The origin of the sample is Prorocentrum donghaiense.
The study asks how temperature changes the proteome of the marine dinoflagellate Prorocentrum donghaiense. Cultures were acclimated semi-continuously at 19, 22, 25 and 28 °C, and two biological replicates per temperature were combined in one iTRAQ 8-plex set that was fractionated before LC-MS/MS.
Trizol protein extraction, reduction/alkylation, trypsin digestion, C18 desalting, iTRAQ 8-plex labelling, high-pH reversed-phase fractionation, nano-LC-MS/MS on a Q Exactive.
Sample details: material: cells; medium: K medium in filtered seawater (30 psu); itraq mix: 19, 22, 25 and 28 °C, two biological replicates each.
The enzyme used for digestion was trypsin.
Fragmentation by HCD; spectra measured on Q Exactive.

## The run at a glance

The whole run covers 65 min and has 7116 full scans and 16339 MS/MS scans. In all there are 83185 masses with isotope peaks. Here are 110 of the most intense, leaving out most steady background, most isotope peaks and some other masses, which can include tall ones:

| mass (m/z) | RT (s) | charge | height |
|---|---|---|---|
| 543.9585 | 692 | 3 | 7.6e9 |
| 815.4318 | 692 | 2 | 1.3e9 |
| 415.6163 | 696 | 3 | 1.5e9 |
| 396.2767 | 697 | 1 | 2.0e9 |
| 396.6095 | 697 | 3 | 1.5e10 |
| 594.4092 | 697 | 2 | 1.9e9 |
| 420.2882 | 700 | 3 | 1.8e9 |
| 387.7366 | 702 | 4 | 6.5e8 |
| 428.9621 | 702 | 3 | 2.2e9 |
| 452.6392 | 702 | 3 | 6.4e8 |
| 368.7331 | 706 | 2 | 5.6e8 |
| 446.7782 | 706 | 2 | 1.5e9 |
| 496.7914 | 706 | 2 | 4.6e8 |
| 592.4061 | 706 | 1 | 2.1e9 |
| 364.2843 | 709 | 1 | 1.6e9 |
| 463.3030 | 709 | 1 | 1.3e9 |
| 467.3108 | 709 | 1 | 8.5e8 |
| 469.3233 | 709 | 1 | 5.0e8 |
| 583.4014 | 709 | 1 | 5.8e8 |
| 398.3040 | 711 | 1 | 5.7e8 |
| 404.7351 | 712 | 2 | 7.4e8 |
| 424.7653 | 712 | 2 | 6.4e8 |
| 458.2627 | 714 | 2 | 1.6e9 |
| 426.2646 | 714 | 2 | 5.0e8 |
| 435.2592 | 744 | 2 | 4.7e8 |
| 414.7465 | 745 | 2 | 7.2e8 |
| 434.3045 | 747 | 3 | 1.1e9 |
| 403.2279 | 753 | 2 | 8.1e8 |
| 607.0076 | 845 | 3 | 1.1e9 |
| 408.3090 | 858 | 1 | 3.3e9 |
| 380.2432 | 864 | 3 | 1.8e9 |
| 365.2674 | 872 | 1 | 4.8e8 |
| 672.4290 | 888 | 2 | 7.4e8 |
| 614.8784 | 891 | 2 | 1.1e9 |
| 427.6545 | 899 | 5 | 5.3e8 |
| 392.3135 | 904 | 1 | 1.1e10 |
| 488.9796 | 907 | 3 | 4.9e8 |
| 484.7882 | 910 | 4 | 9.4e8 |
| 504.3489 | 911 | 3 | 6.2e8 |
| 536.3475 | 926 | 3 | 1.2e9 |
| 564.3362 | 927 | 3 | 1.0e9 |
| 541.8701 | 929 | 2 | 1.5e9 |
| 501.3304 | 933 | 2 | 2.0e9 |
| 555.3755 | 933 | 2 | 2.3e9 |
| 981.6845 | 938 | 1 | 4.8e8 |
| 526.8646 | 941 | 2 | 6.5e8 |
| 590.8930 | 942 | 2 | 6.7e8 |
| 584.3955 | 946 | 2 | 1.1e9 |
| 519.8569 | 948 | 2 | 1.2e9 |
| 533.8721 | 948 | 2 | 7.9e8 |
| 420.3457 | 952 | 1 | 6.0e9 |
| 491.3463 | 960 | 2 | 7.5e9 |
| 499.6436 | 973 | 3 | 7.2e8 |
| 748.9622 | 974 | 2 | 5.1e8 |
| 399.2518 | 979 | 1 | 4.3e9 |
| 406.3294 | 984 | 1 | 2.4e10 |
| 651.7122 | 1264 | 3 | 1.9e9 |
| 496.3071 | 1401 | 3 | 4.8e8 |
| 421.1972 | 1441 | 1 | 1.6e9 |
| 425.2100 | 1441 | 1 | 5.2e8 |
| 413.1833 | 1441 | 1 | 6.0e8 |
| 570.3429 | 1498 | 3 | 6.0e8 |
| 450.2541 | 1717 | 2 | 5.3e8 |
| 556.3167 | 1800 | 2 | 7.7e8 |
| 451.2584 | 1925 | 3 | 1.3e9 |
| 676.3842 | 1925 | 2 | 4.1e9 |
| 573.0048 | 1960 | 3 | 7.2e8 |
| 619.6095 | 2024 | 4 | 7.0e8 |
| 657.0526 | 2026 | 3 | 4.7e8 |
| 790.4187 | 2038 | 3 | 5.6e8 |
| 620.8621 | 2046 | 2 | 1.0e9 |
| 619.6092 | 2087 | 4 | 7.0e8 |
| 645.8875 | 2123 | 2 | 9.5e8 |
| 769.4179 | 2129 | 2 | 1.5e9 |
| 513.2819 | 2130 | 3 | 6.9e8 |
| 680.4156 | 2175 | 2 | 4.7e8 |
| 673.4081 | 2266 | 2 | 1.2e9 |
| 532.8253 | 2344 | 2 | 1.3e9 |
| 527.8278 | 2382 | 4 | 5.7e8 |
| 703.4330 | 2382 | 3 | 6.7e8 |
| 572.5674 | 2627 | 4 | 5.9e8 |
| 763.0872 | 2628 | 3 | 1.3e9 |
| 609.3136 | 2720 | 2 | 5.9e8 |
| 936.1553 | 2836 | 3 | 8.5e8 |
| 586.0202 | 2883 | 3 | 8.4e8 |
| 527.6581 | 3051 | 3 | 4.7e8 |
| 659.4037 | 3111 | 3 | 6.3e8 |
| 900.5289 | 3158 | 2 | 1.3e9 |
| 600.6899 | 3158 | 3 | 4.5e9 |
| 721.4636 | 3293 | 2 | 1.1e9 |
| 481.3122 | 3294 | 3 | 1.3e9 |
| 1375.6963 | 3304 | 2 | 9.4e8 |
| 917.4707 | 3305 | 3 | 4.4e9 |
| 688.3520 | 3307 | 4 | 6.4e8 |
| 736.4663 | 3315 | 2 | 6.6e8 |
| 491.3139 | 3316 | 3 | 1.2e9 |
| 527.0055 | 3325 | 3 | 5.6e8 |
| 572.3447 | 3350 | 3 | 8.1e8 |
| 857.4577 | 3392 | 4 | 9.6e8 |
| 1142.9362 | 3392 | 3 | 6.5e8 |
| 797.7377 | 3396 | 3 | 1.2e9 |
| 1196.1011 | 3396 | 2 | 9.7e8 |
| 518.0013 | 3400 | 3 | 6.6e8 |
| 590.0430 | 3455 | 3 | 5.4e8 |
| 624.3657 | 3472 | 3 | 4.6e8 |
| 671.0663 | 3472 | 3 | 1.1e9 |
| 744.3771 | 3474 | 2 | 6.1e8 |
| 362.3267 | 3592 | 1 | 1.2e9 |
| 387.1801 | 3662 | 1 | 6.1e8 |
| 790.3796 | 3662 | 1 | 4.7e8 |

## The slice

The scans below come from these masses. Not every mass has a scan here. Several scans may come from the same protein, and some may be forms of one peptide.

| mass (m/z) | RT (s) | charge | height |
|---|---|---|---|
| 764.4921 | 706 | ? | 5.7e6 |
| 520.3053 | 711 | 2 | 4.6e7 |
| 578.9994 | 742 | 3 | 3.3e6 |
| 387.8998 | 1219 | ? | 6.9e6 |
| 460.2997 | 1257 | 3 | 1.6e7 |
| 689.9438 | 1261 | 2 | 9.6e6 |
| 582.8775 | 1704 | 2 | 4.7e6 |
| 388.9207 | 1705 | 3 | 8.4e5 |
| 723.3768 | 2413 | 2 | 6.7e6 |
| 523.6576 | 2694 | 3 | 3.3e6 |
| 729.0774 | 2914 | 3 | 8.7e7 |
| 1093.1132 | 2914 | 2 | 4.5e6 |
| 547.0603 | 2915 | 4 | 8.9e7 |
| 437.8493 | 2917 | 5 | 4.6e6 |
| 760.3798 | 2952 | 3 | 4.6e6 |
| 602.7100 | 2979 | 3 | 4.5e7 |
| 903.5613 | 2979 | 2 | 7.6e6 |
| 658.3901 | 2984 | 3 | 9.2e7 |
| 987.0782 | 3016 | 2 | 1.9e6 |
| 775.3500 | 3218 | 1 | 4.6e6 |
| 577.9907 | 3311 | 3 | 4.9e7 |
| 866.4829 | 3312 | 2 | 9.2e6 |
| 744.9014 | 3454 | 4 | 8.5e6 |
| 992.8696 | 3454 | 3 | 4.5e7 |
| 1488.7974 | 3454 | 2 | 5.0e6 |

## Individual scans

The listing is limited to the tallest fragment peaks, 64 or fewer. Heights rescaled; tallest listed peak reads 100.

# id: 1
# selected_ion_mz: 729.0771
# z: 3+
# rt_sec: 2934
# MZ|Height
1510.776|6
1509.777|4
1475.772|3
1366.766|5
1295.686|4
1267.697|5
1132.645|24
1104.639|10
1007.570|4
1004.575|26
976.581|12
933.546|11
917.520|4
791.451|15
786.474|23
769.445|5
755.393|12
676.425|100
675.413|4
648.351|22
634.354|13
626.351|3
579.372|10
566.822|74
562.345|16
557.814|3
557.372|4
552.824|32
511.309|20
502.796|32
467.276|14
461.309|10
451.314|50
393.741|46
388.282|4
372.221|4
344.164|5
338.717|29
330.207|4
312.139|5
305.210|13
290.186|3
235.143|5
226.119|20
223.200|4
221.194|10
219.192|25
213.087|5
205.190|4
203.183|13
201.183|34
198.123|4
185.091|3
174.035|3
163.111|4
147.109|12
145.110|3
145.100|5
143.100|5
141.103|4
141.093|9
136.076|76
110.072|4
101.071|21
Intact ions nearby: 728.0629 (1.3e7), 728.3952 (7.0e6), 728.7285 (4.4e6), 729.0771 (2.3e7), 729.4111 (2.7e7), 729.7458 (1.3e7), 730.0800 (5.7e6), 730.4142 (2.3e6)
Best candidate: (+304.21)-RLPDFAQYVDPQK(+304.21) [0.99]
Annotation:
Imm-Q	101.071
Imm-Y	136.076
int. PD-CO	185.091
int. PQ-CO	198.123
int. PD	213.087
int. PQ	226.119
y2++	290.186
intact tag	305.210
y3-NH3++	330.207
y3++	338.717
b4++	393.741
y1+	451.314
b1+	461.309
b5++	467.276
b6++	502.796
b2-NH3+	557.372
b7-H2O++	557.814
y2-NH3+	562.345
b7++	566.822
y2+	579.372
b8++	648.351
y3+	676.425
b10++	755.393
b4-NH3+	769.445
b4+	786.474
y4+	791.451
b5+	933.546
a6+	976.581
b6+	1004.575
a7+	1104.639
b7+	1132.645
a8+	1267.697
b8+	1295.686
b10+	1509.777
b10+ M+1	1510.776

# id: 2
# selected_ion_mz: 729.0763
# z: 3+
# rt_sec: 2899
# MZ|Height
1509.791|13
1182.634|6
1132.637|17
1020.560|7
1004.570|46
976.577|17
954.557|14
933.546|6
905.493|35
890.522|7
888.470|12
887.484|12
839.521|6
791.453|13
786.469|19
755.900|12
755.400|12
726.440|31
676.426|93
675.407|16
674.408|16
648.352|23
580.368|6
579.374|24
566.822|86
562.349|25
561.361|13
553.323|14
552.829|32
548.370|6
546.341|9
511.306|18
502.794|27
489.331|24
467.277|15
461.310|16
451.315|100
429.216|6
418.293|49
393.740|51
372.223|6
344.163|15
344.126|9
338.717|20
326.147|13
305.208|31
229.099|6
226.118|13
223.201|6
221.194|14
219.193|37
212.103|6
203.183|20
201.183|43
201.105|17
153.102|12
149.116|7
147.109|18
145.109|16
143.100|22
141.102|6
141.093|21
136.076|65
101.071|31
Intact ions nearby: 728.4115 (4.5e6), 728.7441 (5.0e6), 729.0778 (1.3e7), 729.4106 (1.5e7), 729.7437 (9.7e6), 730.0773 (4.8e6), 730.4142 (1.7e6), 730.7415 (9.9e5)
The same precursor as scan 1. Shared peaks include that scan's b8++, b10+, b10++, y1+, y2+, y3+, y3++ and y4+.
Best candidate: (+304.21)-RLPDFAQYVDPQK(+304.21) [0.99]
Annotation:
Imm-Q	101.071
Imm-Y	136.076
int. PQ	226.118
y3++	338.717
b4++	393.740
y1+	451.315
b1+	461.310
b5++	467.277
b6++	502.794
y2-H2O+	561.361
y2-NH3+	562.349
b7++	566.822
y2+	579.374
b8++	648.352
y3+	676.426
b10++	755.400
b10++ M+1	755.900
b4+	786.469
y4+	791.453
y5+	890.522
b5+	933.546
a6+	976.577
b6+	1004.570
b7+	1132.637
b10+	1509.791

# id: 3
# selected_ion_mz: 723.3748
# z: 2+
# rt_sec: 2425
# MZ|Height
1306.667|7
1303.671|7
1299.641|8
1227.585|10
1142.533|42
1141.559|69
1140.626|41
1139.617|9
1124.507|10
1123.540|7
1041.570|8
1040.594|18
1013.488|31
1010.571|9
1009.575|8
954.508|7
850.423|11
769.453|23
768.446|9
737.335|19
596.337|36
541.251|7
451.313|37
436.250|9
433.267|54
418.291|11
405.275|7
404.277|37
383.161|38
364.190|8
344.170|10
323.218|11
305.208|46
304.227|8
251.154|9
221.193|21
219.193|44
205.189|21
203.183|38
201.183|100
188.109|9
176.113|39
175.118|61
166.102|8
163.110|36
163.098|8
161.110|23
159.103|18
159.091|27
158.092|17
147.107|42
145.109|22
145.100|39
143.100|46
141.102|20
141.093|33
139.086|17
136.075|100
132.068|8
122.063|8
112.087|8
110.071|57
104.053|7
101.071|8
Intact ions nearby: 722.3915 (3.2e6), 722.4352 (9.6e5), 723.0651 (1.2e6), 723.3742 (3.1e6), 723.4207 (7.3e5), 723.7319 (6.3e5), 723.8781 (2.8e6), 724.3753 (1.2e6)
Best candidate: (+304.21)-QYITGSMWR [0.70]
Annotation:
Imm-Q	101.071
Imm-M	104.053
Imm-R-NH3	112.087
Imm-Y	136.075
y1-NH3+	158.092
Imm-W	159.091
y1+	175.118
y2-NH3+	344.170
a1+	405.275
b1+	433.267
b2+	596.337
y6+	737.335
y7+	850.423
b6+	954.508
y8+	1013.488

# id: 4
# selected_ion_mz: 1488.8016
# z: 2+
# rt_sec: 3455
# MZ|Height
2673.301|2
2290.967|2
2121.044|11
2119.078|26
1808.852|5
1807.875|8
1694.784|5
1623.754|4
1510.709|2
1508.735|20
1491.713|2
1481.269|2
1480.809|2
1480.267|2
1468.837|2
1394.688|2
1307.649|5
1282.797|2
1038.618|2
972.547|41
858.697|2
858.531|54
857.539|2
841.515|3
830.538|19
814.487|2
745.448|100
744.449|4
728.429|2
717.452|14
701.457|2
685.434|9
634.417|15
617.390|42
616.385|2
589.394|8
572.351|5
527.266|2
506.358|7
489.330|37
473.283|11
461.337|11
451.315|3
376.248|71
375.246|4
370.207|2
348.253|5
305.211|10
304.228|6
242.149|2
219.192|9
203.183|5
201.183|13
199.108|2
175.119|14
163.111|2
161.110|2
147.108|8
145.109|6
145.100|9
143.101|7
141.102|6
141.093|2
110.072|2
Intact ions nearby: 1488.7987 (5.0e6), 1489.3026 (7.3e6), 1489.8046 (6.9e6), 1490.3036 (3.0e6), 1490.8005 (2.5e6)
Best candidate: (+304.21)-ALQQIPTILADNSGYDSAELVGQLR [0.99]
Annotation:
y1+	175.119
int. PT	199.108
int. LQ	242.149
intact tag	305.211
a1+	348.253
int. LQQ	370.207
b1+	376.248
a2+	461.337
y4+	473.283
b2+	489.330
y5+	572.351
a3+	589.394
b3+	617.390
y6+	685.434
a4+	717.452
b4-NH3+	728.429
b4+	745.448
y7+	814.487
a5+	830.538
b5-NH3+	841.515
b5+	858.531
y9+	972.547
b7-H2O+	1038.618
b9+	1282.797
y12+	1307.649
y13+	1394.688
parent-NH3++	1480.267
y14-NH3+	1491.713
y14+	1508.735
y15+	1623.754
y16+	1694.784
y17+	1807.875
y20+	2119.078

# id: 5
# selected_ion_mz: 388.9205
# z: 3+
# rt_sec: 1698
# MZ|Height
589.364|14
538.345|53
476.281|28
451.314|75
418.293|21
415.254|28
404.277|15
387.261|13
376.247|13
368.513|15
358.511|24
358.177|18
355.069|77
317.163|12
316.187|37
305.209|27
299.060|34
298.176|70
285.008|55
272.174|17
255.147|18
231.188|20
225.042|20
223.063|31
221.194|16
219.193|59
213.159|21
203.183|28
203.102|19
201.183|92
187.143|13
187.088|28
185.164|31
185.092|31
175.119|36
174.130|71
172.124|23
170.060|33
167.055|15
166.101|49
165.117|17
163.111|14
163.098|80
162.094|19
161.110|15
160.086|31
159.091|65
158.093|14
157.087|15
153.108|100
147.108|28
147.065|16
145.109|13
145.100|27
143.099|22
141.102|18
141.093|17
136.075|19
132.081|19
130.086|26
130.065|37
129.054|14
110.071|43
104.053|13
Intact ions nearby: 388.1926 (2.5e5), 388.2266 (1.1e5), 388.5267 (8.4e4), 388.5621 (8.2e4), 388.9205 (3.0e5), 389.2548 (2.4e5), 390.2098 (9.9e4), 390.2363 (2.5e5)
Best candidate: TTLVVISK(+304.21) [0.99]
Annotation:
b2-H2O+	185.092
b2+	203.102
b3-H2O+	298.176
b3+	316.187
a4+	387.261
b4+	415.254
y1+	451.314
y2+	538.345

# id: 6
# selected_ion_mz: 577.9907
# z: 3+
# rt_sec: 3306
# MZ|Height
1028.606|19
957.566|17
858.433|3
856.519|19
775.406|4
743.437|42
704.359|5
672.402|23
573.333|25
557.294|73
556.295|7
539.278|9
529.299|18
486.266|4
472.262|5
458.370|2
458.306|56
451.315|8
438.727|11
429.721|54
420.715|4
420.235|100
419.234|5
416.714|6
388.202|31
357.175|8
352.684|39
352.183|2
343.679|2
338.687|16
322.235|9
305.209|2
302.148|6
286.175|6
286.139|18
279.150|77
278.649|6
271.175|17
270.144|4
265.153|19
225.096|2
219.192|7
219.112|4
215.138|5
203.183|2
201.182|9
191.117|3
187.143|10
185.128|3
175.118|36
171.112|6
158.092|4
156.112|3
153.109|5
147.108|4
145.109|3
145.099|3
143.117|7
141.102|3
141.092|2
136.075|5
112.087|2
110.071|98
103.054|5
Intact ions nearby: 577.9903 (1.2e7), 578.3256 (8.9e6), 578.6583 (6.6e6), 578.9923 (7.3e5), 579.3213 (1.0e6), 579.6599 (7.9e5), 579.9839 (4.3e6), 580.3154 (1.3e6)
Best candidate: (+304.21)-DHFATLAVDAVLR [0.99]
Annotation:
Imm-H	110.071
Imm-R-NH3	112.087
int. AV-CO	143.117
y1-NH3+	158.092
int. AV	171.112
y1+	175.118
int. LA	185.128
int. TL-CO	187.143
int. FA-CO	191.117
int. TL	215.138
int. FA	219.112
b2-H2O++	270.144
y2-NH3+	271.175
b2++	279.150
int. AVD	286.139
int. ATL	286.175
intact tag	305.209
b3-H2O++	343.679
b3++	352.684
int. AVDA	357.175
b4++	388.202
b1+	420.235
b5-H2O++	429.721
b5++	438.727
y4+	458.306
b6-H2O++	486.266
a2+	529.299
b2-H2O+	539.278
b2+	557.294
y5+	573.333
y6+	672.402
b3+	704.359
y7+	743.437
b4+	775.406
y8+	856.519
b5-H2O+	858.433
y9+	957.566
y10+	1028.606

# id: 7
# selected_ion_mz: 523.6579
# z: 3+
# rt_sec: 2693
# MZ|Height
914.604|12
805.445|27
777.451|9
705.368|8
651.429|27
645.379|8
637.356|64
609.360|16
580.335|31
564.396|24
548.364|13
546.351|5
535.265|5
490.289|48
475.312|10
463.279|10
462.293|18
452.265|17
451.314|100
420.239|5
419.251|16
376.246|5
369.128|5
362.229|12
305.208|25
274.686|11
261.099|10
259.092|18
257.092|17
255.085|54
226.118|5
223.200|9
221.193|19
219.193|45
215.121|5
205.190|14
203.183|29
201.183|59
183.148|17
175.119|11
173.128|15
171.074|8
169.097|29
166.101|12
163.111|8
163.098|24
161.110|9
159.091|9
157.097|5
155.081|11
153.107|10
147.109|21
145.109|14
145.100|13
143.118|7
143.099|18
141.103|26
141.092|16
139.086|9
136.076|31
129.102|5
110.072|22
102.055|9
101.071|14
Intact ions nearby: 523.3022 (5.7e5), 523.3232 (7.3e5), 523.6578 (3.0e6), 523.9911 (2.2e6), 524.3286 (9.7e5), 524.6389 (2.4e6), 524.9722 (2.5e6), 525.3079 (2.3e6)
Best candidate: (+304.21)-GGAFPAISLK(+304.21) [0.99]
Annotation:
intact tag	305.208
b1+	362.229
b2+	419.251
y1+	451.314
a3+	462.293
b3+	490.289
y2+	564.396
a4+	609.360
b4+	637.356
y3+	651.429
a6+	777.451
b6+	805.445

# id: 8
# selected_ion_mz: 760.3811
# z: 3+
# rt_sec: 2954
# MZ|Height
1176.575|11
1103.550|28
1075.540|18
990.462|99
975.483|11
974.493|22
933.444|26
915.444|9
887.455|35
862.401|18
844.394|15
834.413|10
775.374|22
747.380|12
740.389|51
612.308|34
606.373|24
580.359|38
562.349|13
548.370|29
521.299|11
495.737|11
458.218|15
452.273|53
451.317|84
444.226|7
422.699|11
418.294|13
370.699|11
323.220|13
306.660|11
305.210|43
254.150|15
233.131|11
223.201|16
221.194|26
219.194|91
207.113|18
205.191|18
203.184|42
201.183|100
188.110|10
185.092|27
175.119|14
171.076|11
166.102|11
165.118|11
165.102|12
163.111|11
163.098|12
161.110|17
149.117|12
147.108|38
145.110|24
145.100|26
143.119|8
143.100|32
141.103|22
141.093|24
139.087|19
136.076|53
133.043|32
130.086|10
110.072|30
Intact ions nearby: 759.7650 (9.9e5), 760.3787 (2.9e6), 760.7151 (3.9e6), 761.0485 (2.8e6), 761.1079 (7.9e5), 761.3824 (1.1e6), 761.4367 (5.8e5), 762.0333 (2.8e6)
Best candidate: (+304.21)-FC(+57.02)YSAGLTTSFC(+57.02)EK(+304.21) [0.99]
Annotation:
Imm-C(cam)	133.043
Imm-Y	136.076
intact tag	305.210
y3++	370.699
y4++	444.226
y1+	451.317
b1+	452.273
y2-H2O+	562.349
y2+	580.359
b2+	612.308
y3+	740.389
a3+	747.380
b3+	775.374
y12++	834.413
b4-H2O+	844.394
b4+	862.401
y4+	887.455
b5-H2O+	915.444
b5+	933.444
y5+	974.493
b6+	990.462
y6+	1075.540
b7+	1103.550
y7+	1176.575

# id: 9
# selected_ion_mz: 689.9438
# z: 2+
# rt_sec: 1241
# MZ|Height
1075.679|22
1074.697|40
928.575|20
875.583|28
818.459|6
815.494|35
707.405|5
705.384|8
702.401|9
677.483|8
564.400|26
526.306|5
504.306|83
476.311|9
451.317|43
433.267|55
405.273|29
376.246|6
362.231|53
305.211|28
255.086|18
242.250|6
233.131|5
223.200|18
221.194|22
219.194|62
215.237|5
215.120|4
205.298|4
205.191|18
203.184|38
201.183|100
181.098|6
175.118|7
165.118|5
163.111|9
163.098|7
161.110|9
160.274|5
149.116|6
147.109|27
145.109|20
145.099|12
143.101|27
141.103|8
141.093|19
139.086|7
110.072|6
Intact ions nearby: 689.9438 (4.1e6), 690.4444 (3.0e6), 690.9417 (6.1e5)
Best candidate: (+304.21)-GAAPTILK(+304.21) [0.99]
Annotation:
intact tag	305.211
b1+	362.231
a2+	405.273
b2+	433.267
y1+	451.317
a3+	476.311
b3+	504.306
y2+	564.400
y3+	677.483
b5+	702.401
b6+	815.494
y5+	875.583
b7+	928.575

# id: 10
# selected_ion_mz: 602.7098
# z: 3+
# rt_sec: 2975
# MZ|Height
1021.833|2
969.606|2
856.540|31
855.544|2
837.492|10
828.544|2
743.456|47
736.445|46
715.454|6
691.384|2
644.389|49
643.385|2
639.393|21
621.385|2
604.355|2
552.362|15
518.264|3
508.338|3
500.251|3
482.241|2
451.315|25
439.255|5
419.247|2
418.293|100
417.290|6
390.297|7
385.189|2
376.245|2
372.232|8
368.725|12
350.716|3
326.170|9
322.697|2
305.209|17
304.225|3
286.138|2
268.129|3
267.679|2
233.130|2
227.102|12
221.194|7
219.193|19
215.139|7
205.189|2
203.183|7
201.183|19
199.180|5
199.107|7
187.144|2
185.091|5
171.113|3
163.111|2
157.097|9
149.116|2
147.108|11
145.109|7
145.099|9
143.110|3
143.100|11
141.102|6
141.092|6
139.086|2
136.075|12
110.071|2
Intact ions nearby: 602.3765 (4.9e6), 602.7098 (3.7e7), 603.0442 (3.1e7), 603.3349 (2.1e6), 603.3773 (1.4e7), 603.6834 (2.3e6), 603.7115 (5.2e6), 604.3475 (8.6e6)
Best candidate: (+304.21)-LPEVLITPSTK(+304.21) [0.99]
Annotation:
int. PS-CO	157.097
int. TP-CO	171.113
int. PS	185.091
int. IT-CO	187.144
int. TP	199.107
int. IT	215.139
int. PE	227.102
y2-H2O++	267.679
int. TPS-H2O	268.129
int. TPS	286.138
intact tag	305.209
int. PEV	326.170
y4++	368.725
a1+	390.297
b1+	418.293
y5++	419.247
int. PEVL	439.255
y1+	451.315
y2+	552.362
y3-H2O+	621.385
y3+	639.393
b3+	644.389
y4+	736.445
b4+	743.456
a5+	828.544
y5+	837.492
b5+	856.540

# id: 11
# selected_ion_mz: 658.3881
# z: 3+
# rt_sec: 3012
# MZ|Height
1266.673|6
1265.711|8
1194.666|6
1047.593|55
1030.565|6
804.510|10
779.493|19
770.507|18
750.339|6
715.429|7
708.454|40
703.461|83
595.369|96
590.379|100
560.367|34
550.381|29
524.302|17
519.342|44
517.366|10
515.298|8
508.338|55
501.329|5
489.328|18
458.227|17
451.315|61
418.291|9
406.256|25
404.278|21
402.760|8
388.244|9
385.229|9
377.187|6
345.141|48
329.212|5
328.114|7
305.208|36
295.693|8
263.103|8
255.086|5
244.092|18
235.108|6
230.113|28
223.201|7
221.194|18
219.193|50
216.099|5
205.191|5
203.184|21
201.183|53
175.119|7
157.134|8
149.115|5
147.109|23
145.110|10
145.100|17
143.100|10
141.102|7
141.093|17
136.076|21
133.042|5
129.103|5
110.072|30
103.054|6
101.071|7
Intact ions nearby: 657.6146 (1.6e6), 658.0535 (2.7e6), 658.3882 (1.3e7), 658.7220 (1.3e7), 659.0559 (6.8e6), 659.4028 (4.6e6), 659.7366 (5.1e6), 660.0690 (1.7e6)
Best candidate: (+304.21)-TIAITQDFAISGK(+304.21) [0.99]
Annotation:
Imm-Q	101.071
int. QD-CO	216.099
int. TQ	230.113
int. DF-CO	235.108
int. QD	244.092
int. DF	263.103
int. TQD	345.141
b1+	406.256
y1+	451.315
b2-H2O+	501.329
y2+	508.338
b2+	519.342
b3+	590.379
y3+	595.369
b4+	703.461
y4+	708.454
y5+	779.493
b5+	804.510
b7-NH3+	1030.565
b7+	1047.593
b8+	1194.666

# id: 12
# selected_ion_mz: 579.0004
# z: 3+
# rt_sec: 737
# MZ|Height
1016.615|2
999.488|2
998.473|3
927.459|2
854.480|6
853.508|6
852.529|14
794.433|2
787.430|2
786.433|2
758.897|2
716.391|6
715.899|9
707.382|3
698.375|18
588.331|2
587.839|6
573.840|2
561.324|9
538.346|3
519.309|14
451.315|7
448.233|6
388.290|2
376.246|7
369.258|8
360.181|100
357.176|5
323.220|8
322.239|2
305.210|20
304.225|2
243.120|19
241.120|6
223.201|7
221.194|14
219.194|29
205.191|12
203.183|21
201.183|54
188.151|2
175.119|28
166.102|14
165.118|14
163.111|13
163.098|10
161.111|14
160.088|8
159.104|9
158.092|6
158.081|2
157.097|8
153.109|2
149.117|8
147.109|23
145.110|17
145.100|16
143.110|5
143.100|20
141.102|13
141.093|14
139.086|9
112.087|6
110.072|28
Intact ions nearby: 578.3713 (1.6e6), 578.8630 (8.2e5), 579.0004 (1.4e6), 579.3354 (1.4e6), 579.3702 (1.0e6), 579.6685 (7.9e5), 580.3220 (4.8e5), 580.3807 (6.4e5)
Best candidate: (+304.21)-K(+304.21)ANDHLAMAR [0.99]
Annotation:
Imm-H	110.072
Imm-R-NH3	112.087
y1-NH3+	158.092
y1+	175.119
intact tag	305.210
b1++	369.258
y4+	448.233
b4++	519.309
y5+	561.324
b5++	587.839
y6+	698.375
y8+	927.459
y9+	998.473

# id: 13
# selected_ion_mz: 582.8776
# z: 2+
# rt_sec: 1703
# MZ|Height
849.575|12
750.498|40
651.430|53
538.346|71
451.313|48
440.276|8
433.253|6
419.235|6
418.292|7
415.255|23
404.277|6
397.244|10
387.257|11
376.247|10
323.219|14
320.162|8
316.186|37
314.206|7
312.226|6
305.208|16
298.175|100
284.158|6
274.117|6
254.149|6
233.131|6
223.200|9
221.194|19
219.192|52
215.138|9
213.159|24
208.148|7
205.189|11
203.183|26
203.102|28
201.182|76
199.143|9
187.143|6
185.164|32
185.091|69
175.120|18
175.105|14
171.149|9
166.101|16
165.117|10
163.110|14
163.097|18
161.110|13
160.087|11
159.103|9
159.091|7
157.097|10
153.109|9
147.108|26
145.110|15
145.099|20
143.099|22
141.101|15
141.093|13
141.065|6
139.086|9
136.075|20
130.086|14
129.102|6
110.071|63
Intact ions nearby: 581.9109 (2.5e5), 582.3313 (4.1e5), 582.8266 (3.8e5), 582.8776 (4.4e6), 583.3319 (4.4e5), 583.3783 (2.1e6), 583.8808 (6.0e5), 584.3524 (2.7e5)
The same neutral mass as scan 5, in a different charge state and at about the same time. Shared peaks include scan 5's b2+, b3+, b4+, y1+ and y2+.
Best candidate: TTLVVISK(+304.21) [0.99]
Annotation:
a2+	175.105
b2-H2O+	185.091
b2+	203.102
b3-H2O+	298.175
int. LVV	312.226
int. TLV	314.206
b3+	316.186
a4+	387.257
b4-H2O+	397.244
b4+	415.255
y1+	451.313
y2+	538.346
y3+	651.430
y4+	750.498
y5+	849.575

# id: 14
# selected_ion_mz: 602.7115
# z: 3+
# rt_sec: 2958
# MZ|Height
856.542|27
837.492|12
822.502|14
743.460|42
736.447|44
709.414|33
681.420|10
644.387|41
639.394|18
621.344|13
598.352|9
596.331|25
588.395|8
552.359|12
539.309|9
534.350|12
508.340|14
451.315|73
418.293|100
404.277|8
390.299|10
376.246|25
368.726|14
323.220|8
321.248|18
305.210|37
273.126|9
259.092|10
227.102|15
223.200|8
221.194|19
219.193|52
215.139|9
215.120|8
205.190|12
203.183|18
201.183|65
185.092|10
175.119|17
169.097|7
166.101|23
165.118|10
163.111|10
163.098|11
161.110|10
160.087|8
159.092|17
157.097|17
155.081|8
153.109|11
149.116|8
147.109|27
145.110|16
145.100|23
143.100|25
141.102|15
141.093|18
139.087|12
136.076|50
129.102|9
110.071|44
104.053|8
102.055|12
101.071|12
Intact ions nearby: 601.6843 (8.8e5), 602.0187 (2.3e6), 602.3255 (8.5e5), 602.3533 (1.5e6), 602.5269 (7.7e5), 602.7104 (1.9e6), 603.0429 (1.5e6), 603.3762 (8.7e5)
Same precursor as scan 10 and at about the same time. Shared peaks include that scan's b4+, b5+, y1+, y2+, y3+, y4+, y4++ and y5+.
Best candidate: (+304.21)-LPEVLITPSTK(+304.21) [0.99]
Annotation:
Imm-E	102.055
intact tag	305.210
y4++	368.726
a1+	390.299
b1+	418.293
y1+	451.315
y2-H2O+	534.350
y2+	552.359
y3+	639.394
b3+	644.387
y4+	736.447
b4+	743.460
y5+	837.492
b5+	856.542

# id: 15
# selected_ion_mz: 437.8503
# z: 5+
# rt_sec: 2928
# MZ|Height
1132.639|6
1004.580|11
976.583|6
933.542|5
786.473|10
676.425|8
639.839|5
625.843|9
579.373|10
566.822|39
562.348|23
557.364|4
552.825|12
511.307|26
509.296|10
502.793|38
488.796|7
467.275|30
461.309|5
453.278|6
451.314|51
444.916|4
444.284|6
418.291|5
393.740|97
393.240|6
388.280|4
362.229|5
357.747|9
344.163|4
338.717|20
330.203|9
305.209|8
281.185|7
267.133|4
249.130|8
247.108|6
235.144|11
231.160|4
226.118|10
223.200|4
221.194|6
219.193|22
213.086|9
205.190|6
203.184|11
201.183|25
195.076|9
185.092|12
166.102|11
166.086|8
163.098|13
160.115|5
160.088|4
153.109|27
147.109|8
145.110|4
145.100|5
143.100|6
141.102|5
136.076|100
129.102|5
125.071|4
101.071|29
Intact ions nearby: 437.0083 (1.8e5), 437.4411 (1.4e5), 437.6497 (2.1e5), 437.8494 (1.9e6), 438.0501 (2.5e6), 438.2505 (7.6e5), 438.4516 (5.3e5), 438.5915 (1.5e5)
Same neutral mass as scan 1, in a different charge state and at about the same time. The peaks in common include scan 1's b6+, b6++, b7+, b7++, y1+, y2+, y3+ and y3++.
Best candidate: (+304.21)-RLPDFAQYVDPQK(+304.21) [0.99]
Annotation:
Imm-Q	101.071
Imm-Y	136.076
int. PD-CO	185.092
int. PD	213.086
int. PQ	226.118
b1++	231.160
intact tag	305.209
y3-NH3++	330.203
y3++	338.717
b4++	393.740
y1+	451.314
b1+	461.309
b5++	467.275
b6++	502.793
b2-NH3+	557.364
y2-NH3+	562.348
b7++	566.822
y2+	579.373
b8-NH3++	639.839
y3+	676.425
b4+	786.473
b5+	933.542
a6+	976.583
b6+	1004.580
b7+	1132.639

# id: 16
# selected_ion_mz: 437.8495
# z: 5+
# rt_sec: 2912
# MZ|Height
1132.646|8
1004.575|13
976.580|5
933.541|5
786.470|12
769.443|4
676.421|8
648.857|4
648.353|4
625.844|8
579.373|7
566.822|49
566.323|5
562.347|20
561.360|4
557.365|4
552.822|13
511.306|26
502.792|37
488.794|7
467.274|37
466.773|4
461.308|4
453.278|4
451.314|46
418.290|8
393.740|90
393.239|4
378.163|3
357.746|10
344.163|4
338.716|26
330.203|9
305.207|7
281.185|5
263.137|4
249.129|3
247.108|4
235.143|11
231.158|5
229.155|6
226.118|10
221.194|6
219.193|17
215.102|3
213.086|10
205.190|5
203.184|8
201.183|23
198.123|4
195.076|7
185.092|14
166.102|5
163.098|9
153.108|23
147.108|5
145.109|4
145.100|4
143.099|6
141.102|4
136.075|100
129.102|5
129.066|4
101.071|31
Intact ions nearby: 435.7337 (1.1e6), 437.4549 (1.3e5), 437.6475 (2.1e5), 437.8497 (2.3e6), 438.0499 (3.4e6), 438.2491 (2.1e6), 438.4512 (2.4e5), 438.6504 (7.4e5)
Same neutral mass as scan 1, in a different charge state and at about the same time. Shared peaks include scan 1's b6++, b7+, b7++, b8++, y1+, y2+, y3+ and y3++.
Best candidate: (+304.21)-RLPDFAQYVDPQK(+304.21) [0.99]
Annotation:
Imm-Q	101.071
Imm-Y	136.075
int. PD-CO	185.092
int. PQ-CO	198.123
int. PD	213.086
int. VD	215.102
int. PQ	226.118
b1++	231.158
int. YV-CO	235.143
int. YV	263.137
y3-NH3++	330.203
y3++	338.716
int. YVD	378.163
b4++	393.740
y1+	451.314
b1+	461.308
b5++	467.274
b6++	502.792
b2-NH3+	557.365
y2-H2O+	561.360
y2-NH3+	562.347
b7++	566.822
y2+	579.373
b8++	648.353
b8++ M+1	648.857
y3+	676.421
b4-NH3+	769.443
b4+	786.470
b5+	933.541
a6+	976.580
b6+	1004.575
b7+	1132.646

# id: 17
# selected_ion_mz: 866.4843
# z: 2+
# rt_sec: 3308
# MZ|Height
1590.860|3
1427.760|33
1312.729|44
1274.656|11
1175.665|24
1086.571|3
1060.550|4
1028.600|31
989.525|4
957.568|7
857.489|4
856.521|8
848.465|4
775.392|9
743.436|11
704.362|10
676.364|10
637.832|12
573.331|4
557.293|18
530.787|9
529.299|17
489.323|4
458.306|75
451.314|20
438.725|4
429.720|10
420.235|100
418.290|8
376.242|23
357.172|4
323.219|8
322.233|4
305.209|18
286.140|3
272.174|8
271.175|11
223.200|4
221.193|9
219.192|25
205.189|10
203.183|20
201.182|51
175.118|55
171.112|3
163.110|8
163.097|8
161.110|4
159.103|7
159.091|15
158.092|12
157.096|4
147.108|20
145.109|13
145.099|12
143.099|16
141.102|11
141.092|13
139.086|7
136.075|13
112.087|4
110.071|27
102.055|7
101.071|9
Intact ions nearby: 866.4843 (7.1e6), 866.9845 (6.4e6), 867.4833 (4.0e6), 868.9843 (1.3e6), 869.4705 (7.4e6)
Same neutral mass as scan 6, at another charge and at about the same time. Shared peaks include scan 6's b4+, y1+, y4+, y5+, y7+, y8+, y9+ and y10+.
Best candidate: (+304.21)-DHFATLAVDAVLR [0.99]
Annotation:
Imm-H	110.071
Imm-R-NH3	112.087
y1-NH3+	158.092
int. AV	171.112
y1+	175.118
y2-NH3+	271.175
int. AVD	286.140
intact tag	305.209
int. AVDA	357.172
b1+	420.235
y4+	458.306
a2+	529.299
b7++	530.787
b2+	557.293
y5+	573.331
b9++	637.832
a3+	676.364
b3+	704.362
y7+	743.436
b4+	775.392
y8+	856.521
parent-H2O++	857.489
y9+	957.568
b6+	989.525
y10+	1028.600
b7+	1060.550
y11+	1175.665
b9+	1274.656
y12+	1312.729

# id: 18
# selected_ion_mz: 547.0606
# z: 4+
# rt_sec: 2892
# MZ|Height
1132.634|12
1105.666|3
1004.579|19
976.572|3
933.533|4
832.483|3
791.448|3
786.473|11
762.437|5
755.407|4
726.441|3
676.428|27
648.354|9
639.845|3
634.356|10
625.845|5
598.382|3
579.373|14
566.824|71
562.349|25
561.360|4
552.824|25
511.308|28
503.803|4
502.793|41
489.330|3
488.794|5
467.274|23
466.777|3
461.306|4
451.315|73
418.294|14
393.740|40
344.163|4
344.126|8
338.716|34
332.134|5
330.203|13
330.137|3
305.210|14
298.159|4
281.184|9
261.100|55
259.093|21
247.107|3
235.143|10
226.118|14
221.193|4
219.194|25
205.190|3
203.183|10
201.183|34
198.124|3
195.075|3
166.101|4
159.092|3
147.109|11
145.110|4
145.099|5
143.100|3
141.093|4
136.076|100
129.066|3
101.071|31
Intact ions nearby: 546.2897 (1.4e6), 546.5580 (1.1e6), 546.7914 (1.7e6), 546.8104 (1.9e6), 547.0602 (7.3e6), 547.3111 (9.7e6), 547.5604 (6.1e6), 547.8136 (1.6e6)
The same neutral mass as scan 15, in a different charge state. The peaks in common include scan 15's b6+, b6++, b7+, b7++, y1+, y2+, y3+ and y3++.
Best candidate: (+304.21)-RLPDFAQYVDPQK(+304.21) [0.99]
Annotation:
Imm-Q	101.071
Imm-Y	136.076
int. PQ-CO	198.124
int. PQ	226.118
intact tag	305.210
y3-NH3++	330.203
y3++	338.716
b4++	393.740
y1+	451.315
b1+	461.306
b5++	467.274
b6++	502.793
y2-H2O+	561.360
y2-NH3+	562.349
b7++	566.824
y2+	579.373
b8-NH3++	639.845
b8++	648.354
y3+	676.428
b10++	755.407
b4+	786.473
y4+	791.448
b5+	933.533
b6+	1004.579
b7+	1132.634

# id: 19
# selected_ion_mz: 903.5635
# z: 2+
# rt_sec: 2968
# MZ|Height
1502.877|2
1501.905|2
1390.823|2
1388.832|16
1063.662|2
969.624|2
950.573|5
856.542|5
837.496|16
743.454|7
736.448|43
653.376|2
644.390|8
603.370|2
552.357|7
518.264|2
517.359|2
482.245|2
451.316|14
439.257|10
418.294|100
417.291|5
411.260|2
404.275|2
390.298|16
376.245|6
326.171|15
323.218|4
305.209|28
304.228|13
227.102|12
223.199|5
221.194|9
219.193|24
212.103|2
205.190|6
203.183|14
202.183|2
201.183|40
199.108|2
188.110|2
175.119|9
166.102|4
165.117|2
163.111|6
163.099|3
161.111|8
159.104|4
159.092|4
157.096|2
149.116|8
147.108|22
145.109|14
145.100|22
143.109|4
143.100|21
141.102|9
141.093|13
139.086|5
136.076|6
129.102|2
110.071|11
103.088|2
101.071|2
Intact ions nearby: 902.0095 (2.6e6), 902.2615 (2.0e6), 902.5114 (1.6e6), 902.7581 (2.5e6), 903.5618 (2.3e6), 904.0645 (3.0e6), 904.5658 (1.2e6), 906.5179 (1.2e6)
The same neutral mass as scan 14, in a different charge state and at about the same time. The peaks in common include that scan's b1+, b3+, b4+, b5+, y1+, y2+, y4+ and y5+.
Best candidate: (+304.21)-LPEVLITPSTK(+304.21) [0.99]
Annotation:
intact tag	305.209
int. PEV	326.171
a1+	390.298
b1+	418.294
int. PEVL	439.257
y1+	451.316
y2+	552.357
b3+	644.390
y4+	736.448
b4+	743.454
y5+	837.496
b5+	856.542
y6+	950.573
b6+	969.624
y7+	1063.662
y10+	1388.832

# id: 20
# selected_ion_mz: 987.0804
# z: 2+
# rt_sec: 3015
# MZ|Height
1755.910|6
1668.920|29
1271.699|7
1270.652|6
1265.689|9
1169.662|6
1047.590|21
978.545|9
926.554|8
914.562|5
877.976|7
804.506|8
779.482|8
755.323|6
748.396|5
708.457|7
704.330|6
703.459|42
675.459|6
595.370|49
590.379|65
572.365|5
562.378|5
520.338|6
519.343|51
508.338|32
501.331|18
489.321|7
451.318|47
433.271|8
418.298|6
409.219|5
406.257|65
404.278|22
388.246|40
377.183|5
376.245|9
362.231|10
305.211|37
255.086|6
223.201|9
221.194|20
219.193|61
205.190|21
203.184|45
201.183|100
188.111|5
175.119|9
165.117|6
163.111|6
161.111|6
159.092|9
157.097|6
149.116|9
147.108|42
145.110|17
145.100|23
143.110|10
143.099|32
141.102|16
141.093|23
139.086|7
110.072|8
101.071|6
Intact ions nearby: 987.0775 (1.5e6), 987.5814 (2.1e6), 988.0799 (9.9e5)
The same neutral mass as scan 11, in a different charge state and at about the same time. Shared peaks include scan 11's b4+, b5+, b7+, y1+, y2+, y3+, y4+ and y5+.
Best candidate: (+304.21)-TIAITQDFAISGK(+304.21) [0.99]
Annotation:
Imm-Q	101.071
intact tag	305.211
b1+	406.257
y1+	451.318
b2-H2O+	501.331
y2+	508.338
b2+	519.343
a3+	562.378
b3-H2O+	572.365
b3+	590.379
y3+	595.370
b4+	703.459
y4+	708.457
y5+	779.482
b5+	804.506
b6-H2O+	914.562
y6+	926.554
parent-NH3++	978.545
b7+	1047.590
y8+	1169.662
b9+	1265.689

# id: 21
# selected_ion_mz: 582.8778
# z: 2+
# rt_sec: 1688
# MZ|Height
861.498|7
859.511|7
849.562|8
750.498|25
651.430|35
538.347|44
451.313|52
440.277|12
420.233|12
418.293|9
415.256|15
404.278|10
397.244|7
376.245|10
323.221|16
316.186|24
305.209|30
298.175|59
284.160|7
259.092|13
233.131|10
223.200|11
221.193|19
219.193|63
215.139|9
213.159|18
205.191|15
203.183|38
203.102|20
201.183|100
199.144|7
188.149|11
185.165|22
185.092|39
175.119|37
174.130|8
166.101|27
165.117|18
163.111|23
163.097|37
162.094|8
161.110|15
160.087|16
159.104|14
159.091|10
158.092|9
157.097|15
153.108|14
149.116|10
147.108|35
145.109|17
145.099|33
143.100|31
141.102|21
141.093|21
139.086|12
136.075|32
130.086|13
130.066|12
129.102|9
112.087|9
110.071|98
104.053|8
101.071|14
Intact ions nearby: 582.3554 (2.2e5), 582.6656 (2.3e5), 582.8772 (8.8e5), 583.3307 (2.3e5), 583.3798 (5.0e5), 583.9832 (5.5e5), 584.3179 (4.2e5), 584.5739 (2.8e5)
Same precursor as scan 13 and at about the same time. Shared peaks include scan 13's b2+, b3+, b4+, y1+, y2+, y3+, y4+ and y5+.
Best candidate: TTLVVISK(+304.21) [0.99]
Annotation:
b2-H2O+	185.092
b2+	203.102
b3-H2O+	298.175
intact tag	305.209
b3+	316.186
b4-H2O+	397.244
b4+	415.256
y1+	451.313
y2+	538.347
y3+	651.430
y4+	750.498
y5+	849.562

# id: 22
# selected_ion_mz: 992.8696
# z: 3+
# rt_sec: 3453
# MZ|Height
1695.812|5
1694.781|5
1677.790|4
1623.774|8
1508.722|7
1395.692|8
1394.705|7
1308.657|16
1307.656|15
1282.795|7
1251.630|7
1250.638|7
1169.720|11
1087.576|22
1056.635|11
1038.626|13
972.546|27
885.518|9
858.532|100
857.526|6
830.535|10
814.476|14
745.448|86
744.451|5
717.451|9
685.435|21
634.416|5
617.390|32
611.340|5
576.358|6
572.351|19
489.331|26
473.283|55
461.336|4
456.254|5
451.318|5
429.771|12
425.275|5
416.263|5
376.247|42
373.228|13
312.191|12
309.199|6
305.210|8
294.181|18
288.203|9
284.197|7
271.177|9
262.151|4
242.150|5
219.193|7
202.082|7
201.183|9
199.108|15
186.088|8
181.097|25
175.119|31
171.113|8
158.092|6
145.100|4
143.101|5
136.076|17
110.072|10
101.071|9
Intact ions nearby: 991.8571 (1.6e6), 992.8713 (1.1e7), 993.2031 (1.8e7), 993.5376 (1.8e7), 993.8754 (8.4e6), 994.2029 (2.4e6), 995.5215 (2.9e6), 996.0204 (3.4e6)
Same neutral mass as scan 4, in a different charge state and at about the same time. Recurring here: scan 4's y6+, y7+, y9+, y12+, y13+, y14+, y15+ and y16+.
Best candidate: (+304.21)-ALQQIPTILADNSGYDSAELVGQLR [0.99]
Annotation:
Imm-Q	101.071
Imm-Y	136.076
y1-NH3+	158.092
int. PT-CO	171.113
y1+	175.119
int. PT-H2O	181.097
int. GQ	186.088
int. PT	199.108
int. NS	202.082
int. LQ	242.150
y2-NH3+	271.177
y2+	288.203
int. IPT-H2O	294.181
intact tag	305.210
int. IPT	312.191
b1+	376.247
y3+	416.263
int. IPTI	425.275
y4-NH3+	456.254
a2+	461.336
y4+	473.283
b2+	489.331
y5+	572.351
int. PTILAD	611.340
b3+	617.390
y6+	685.435
a4+	717.451
b4+	745.448
y7+	814.476
a5+	830.535
b5+	858.532
y8+	885.518
y9+	972.546
b7-H2O+	1038.626
b7+	1056.635
y10+	1087.576
b8+	1169.720
y11+	1250.638
y11+ M+1	1251.630
b9+	1282.795
y12+	1307.656
y12+ M+1	1308.657
y13+	1394.705
y14+	1508.722
y15+	1623.774
y16-NH3+	1677.790
y16+	1694.781

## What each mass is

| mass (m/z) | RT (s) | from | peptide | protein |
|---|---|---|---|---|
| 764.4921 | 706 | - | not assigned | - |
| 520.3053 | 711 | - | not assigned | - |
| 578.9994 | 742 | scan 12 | (+304.21)-K(+304.21)ANDHLAMAR | Uncharacterized protein (A0ABN9X593) |
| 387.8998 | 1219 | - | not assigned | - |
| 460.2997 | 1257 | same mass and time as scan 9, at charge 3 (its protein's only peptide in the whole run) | (+304.21)-GAAPTILK(+304.21) | Uncharacterized protein (A0ABN9QTS4) (rests on one peptide) |
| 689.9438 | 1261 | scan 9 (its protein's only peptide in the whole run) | (+304.21)-GAAPTILK(+304.21) | Uncharacterized protein (A0ABN9QTS4) (rests on one peptide) |
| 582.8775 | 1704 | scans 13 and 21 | TTLVVISK(+304.21) | Uncharacterized protein (A0ABN9X593) |
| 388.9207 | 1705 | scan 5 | TTLVVISK(+304.21) | Uncharacterized protein (A0ABN9X593) |
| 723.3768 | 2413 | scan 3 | (+304.21)-QYITGSMWR (uncertain) | phosphoribosylaminoimidazolesuccinocarboxamide synthase (A0ABN9W398), if the peptide is right |
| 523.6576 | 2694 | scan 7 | (+304.21)-GGAFPAISLK(+304.21) | Phosphoribulokinase, chloroplastic (A0ABN9QVW8) |
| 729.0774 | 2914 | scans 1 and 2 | (+304.21)-RLPDFAQYVDPQK(+304.21) | Phosphoribulokinase, chloroplastic (A0ABN9QVW8) |
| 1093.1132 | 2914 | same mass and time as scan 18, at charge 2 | (+304.21)-RLPDFAQYVDPQK(+304.21) | Phosphoribulokinase, chloroplastic (A0ABN9QVW8) |
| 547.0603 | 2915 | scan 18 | (+304.21)-RLPDFAQYVDPQK(+304.21) | Phosphoribulokinase, chloroplastic (A0ABN9QVW8) |
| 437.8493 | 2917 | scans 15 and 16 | (+304.21)-RLPDFAQYVDPQK(+304.21) | Phosphoribulokinase, chloroplastic (A0ABN9QVW8) |
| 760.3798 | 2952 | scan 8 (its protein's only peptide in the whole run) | (+304.21)-FC(+57.02)YSAGLTTSFC(+57.02)EK(+304.21) | EF-hand domain-containing protein (A0ABN9PVR9) (rests on one peptide) |
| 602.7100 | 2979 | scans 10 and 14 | (+304.21)-LPEVLITPSTK(+304.21) | phosphoribosylaminoimidazolesuccinocarboxamide synthase (A0ABN9W398) |
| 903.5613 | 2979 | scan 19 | (+304.21)-LPEVLITPSTK(+304.21) | phosphoribosylaminoimidazolesuccinocarboxamide synthase (A0ABN9W398) |
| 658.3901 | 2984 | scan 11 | (+304.21)-TIAITQDFAISGK(+304.21) | Uncharacterized protein (A0ABN9X593) |
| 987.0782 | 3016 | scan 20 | (+304.21)-TIAITQDFAISGK(+304.21) | Uncharacterized protein (A0ABN9X593) |
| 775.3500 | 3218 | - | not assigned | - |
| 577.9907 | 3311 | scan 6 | (+304.21)-DHFATLAVDAVLR | CCT-beta (A0ABN9RBZ9) |
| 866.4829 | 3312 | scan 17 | (+304.21)-DHFATLAVDAVLR | CCT-beta (A0ABN9RBZ9) |
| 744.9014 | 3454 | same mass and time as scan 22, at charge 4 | (+304.21)-ALQQIPTILADNSGYDSAELVGQLR | CCT-beta (A0ABN9RBZ9) |
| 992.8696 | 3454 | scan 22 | (+304.21)-ALQQIPTILADNSGYDSAELVGQLR | CCT-beta (A0ABN9RBZ9) |
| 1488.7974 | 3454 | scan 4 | (+304.21)-ALQQIPTILADNSGYDSAELVGQLR | CCT-beta (A0ABN9RBZ9) |

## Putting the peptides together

- Scans 1, 2, 7, 15, 16 and 18: 2 peptides of Phosphoribulokinase, chloroplastic (PCOR1329_LOCUS14965, A0ABN9QVW8, Prorocentrum cordatum). These scans cover residues 1068-1080 and 1108-1117 of its 2119 residues.
- Scans 4, 6, 17 and 22: 2 peptides of CCT-beta (PCOR1329_LOCUS18921, A0ABN9RBZ9, Prorocentrum cordatum). These scans cover residues 180-192 and 445-469 of its 1361 residues.
- Scans 5, 11, 12, 13, 20 and 21: 3 peptides of Uncharacterized protein (PCOR1329_LOCUS72656, A0ABN9X593, Prorocentrum cordatum). These scans cover residues 296-303, 592-601 and 1890-1902 of its 2109 residues.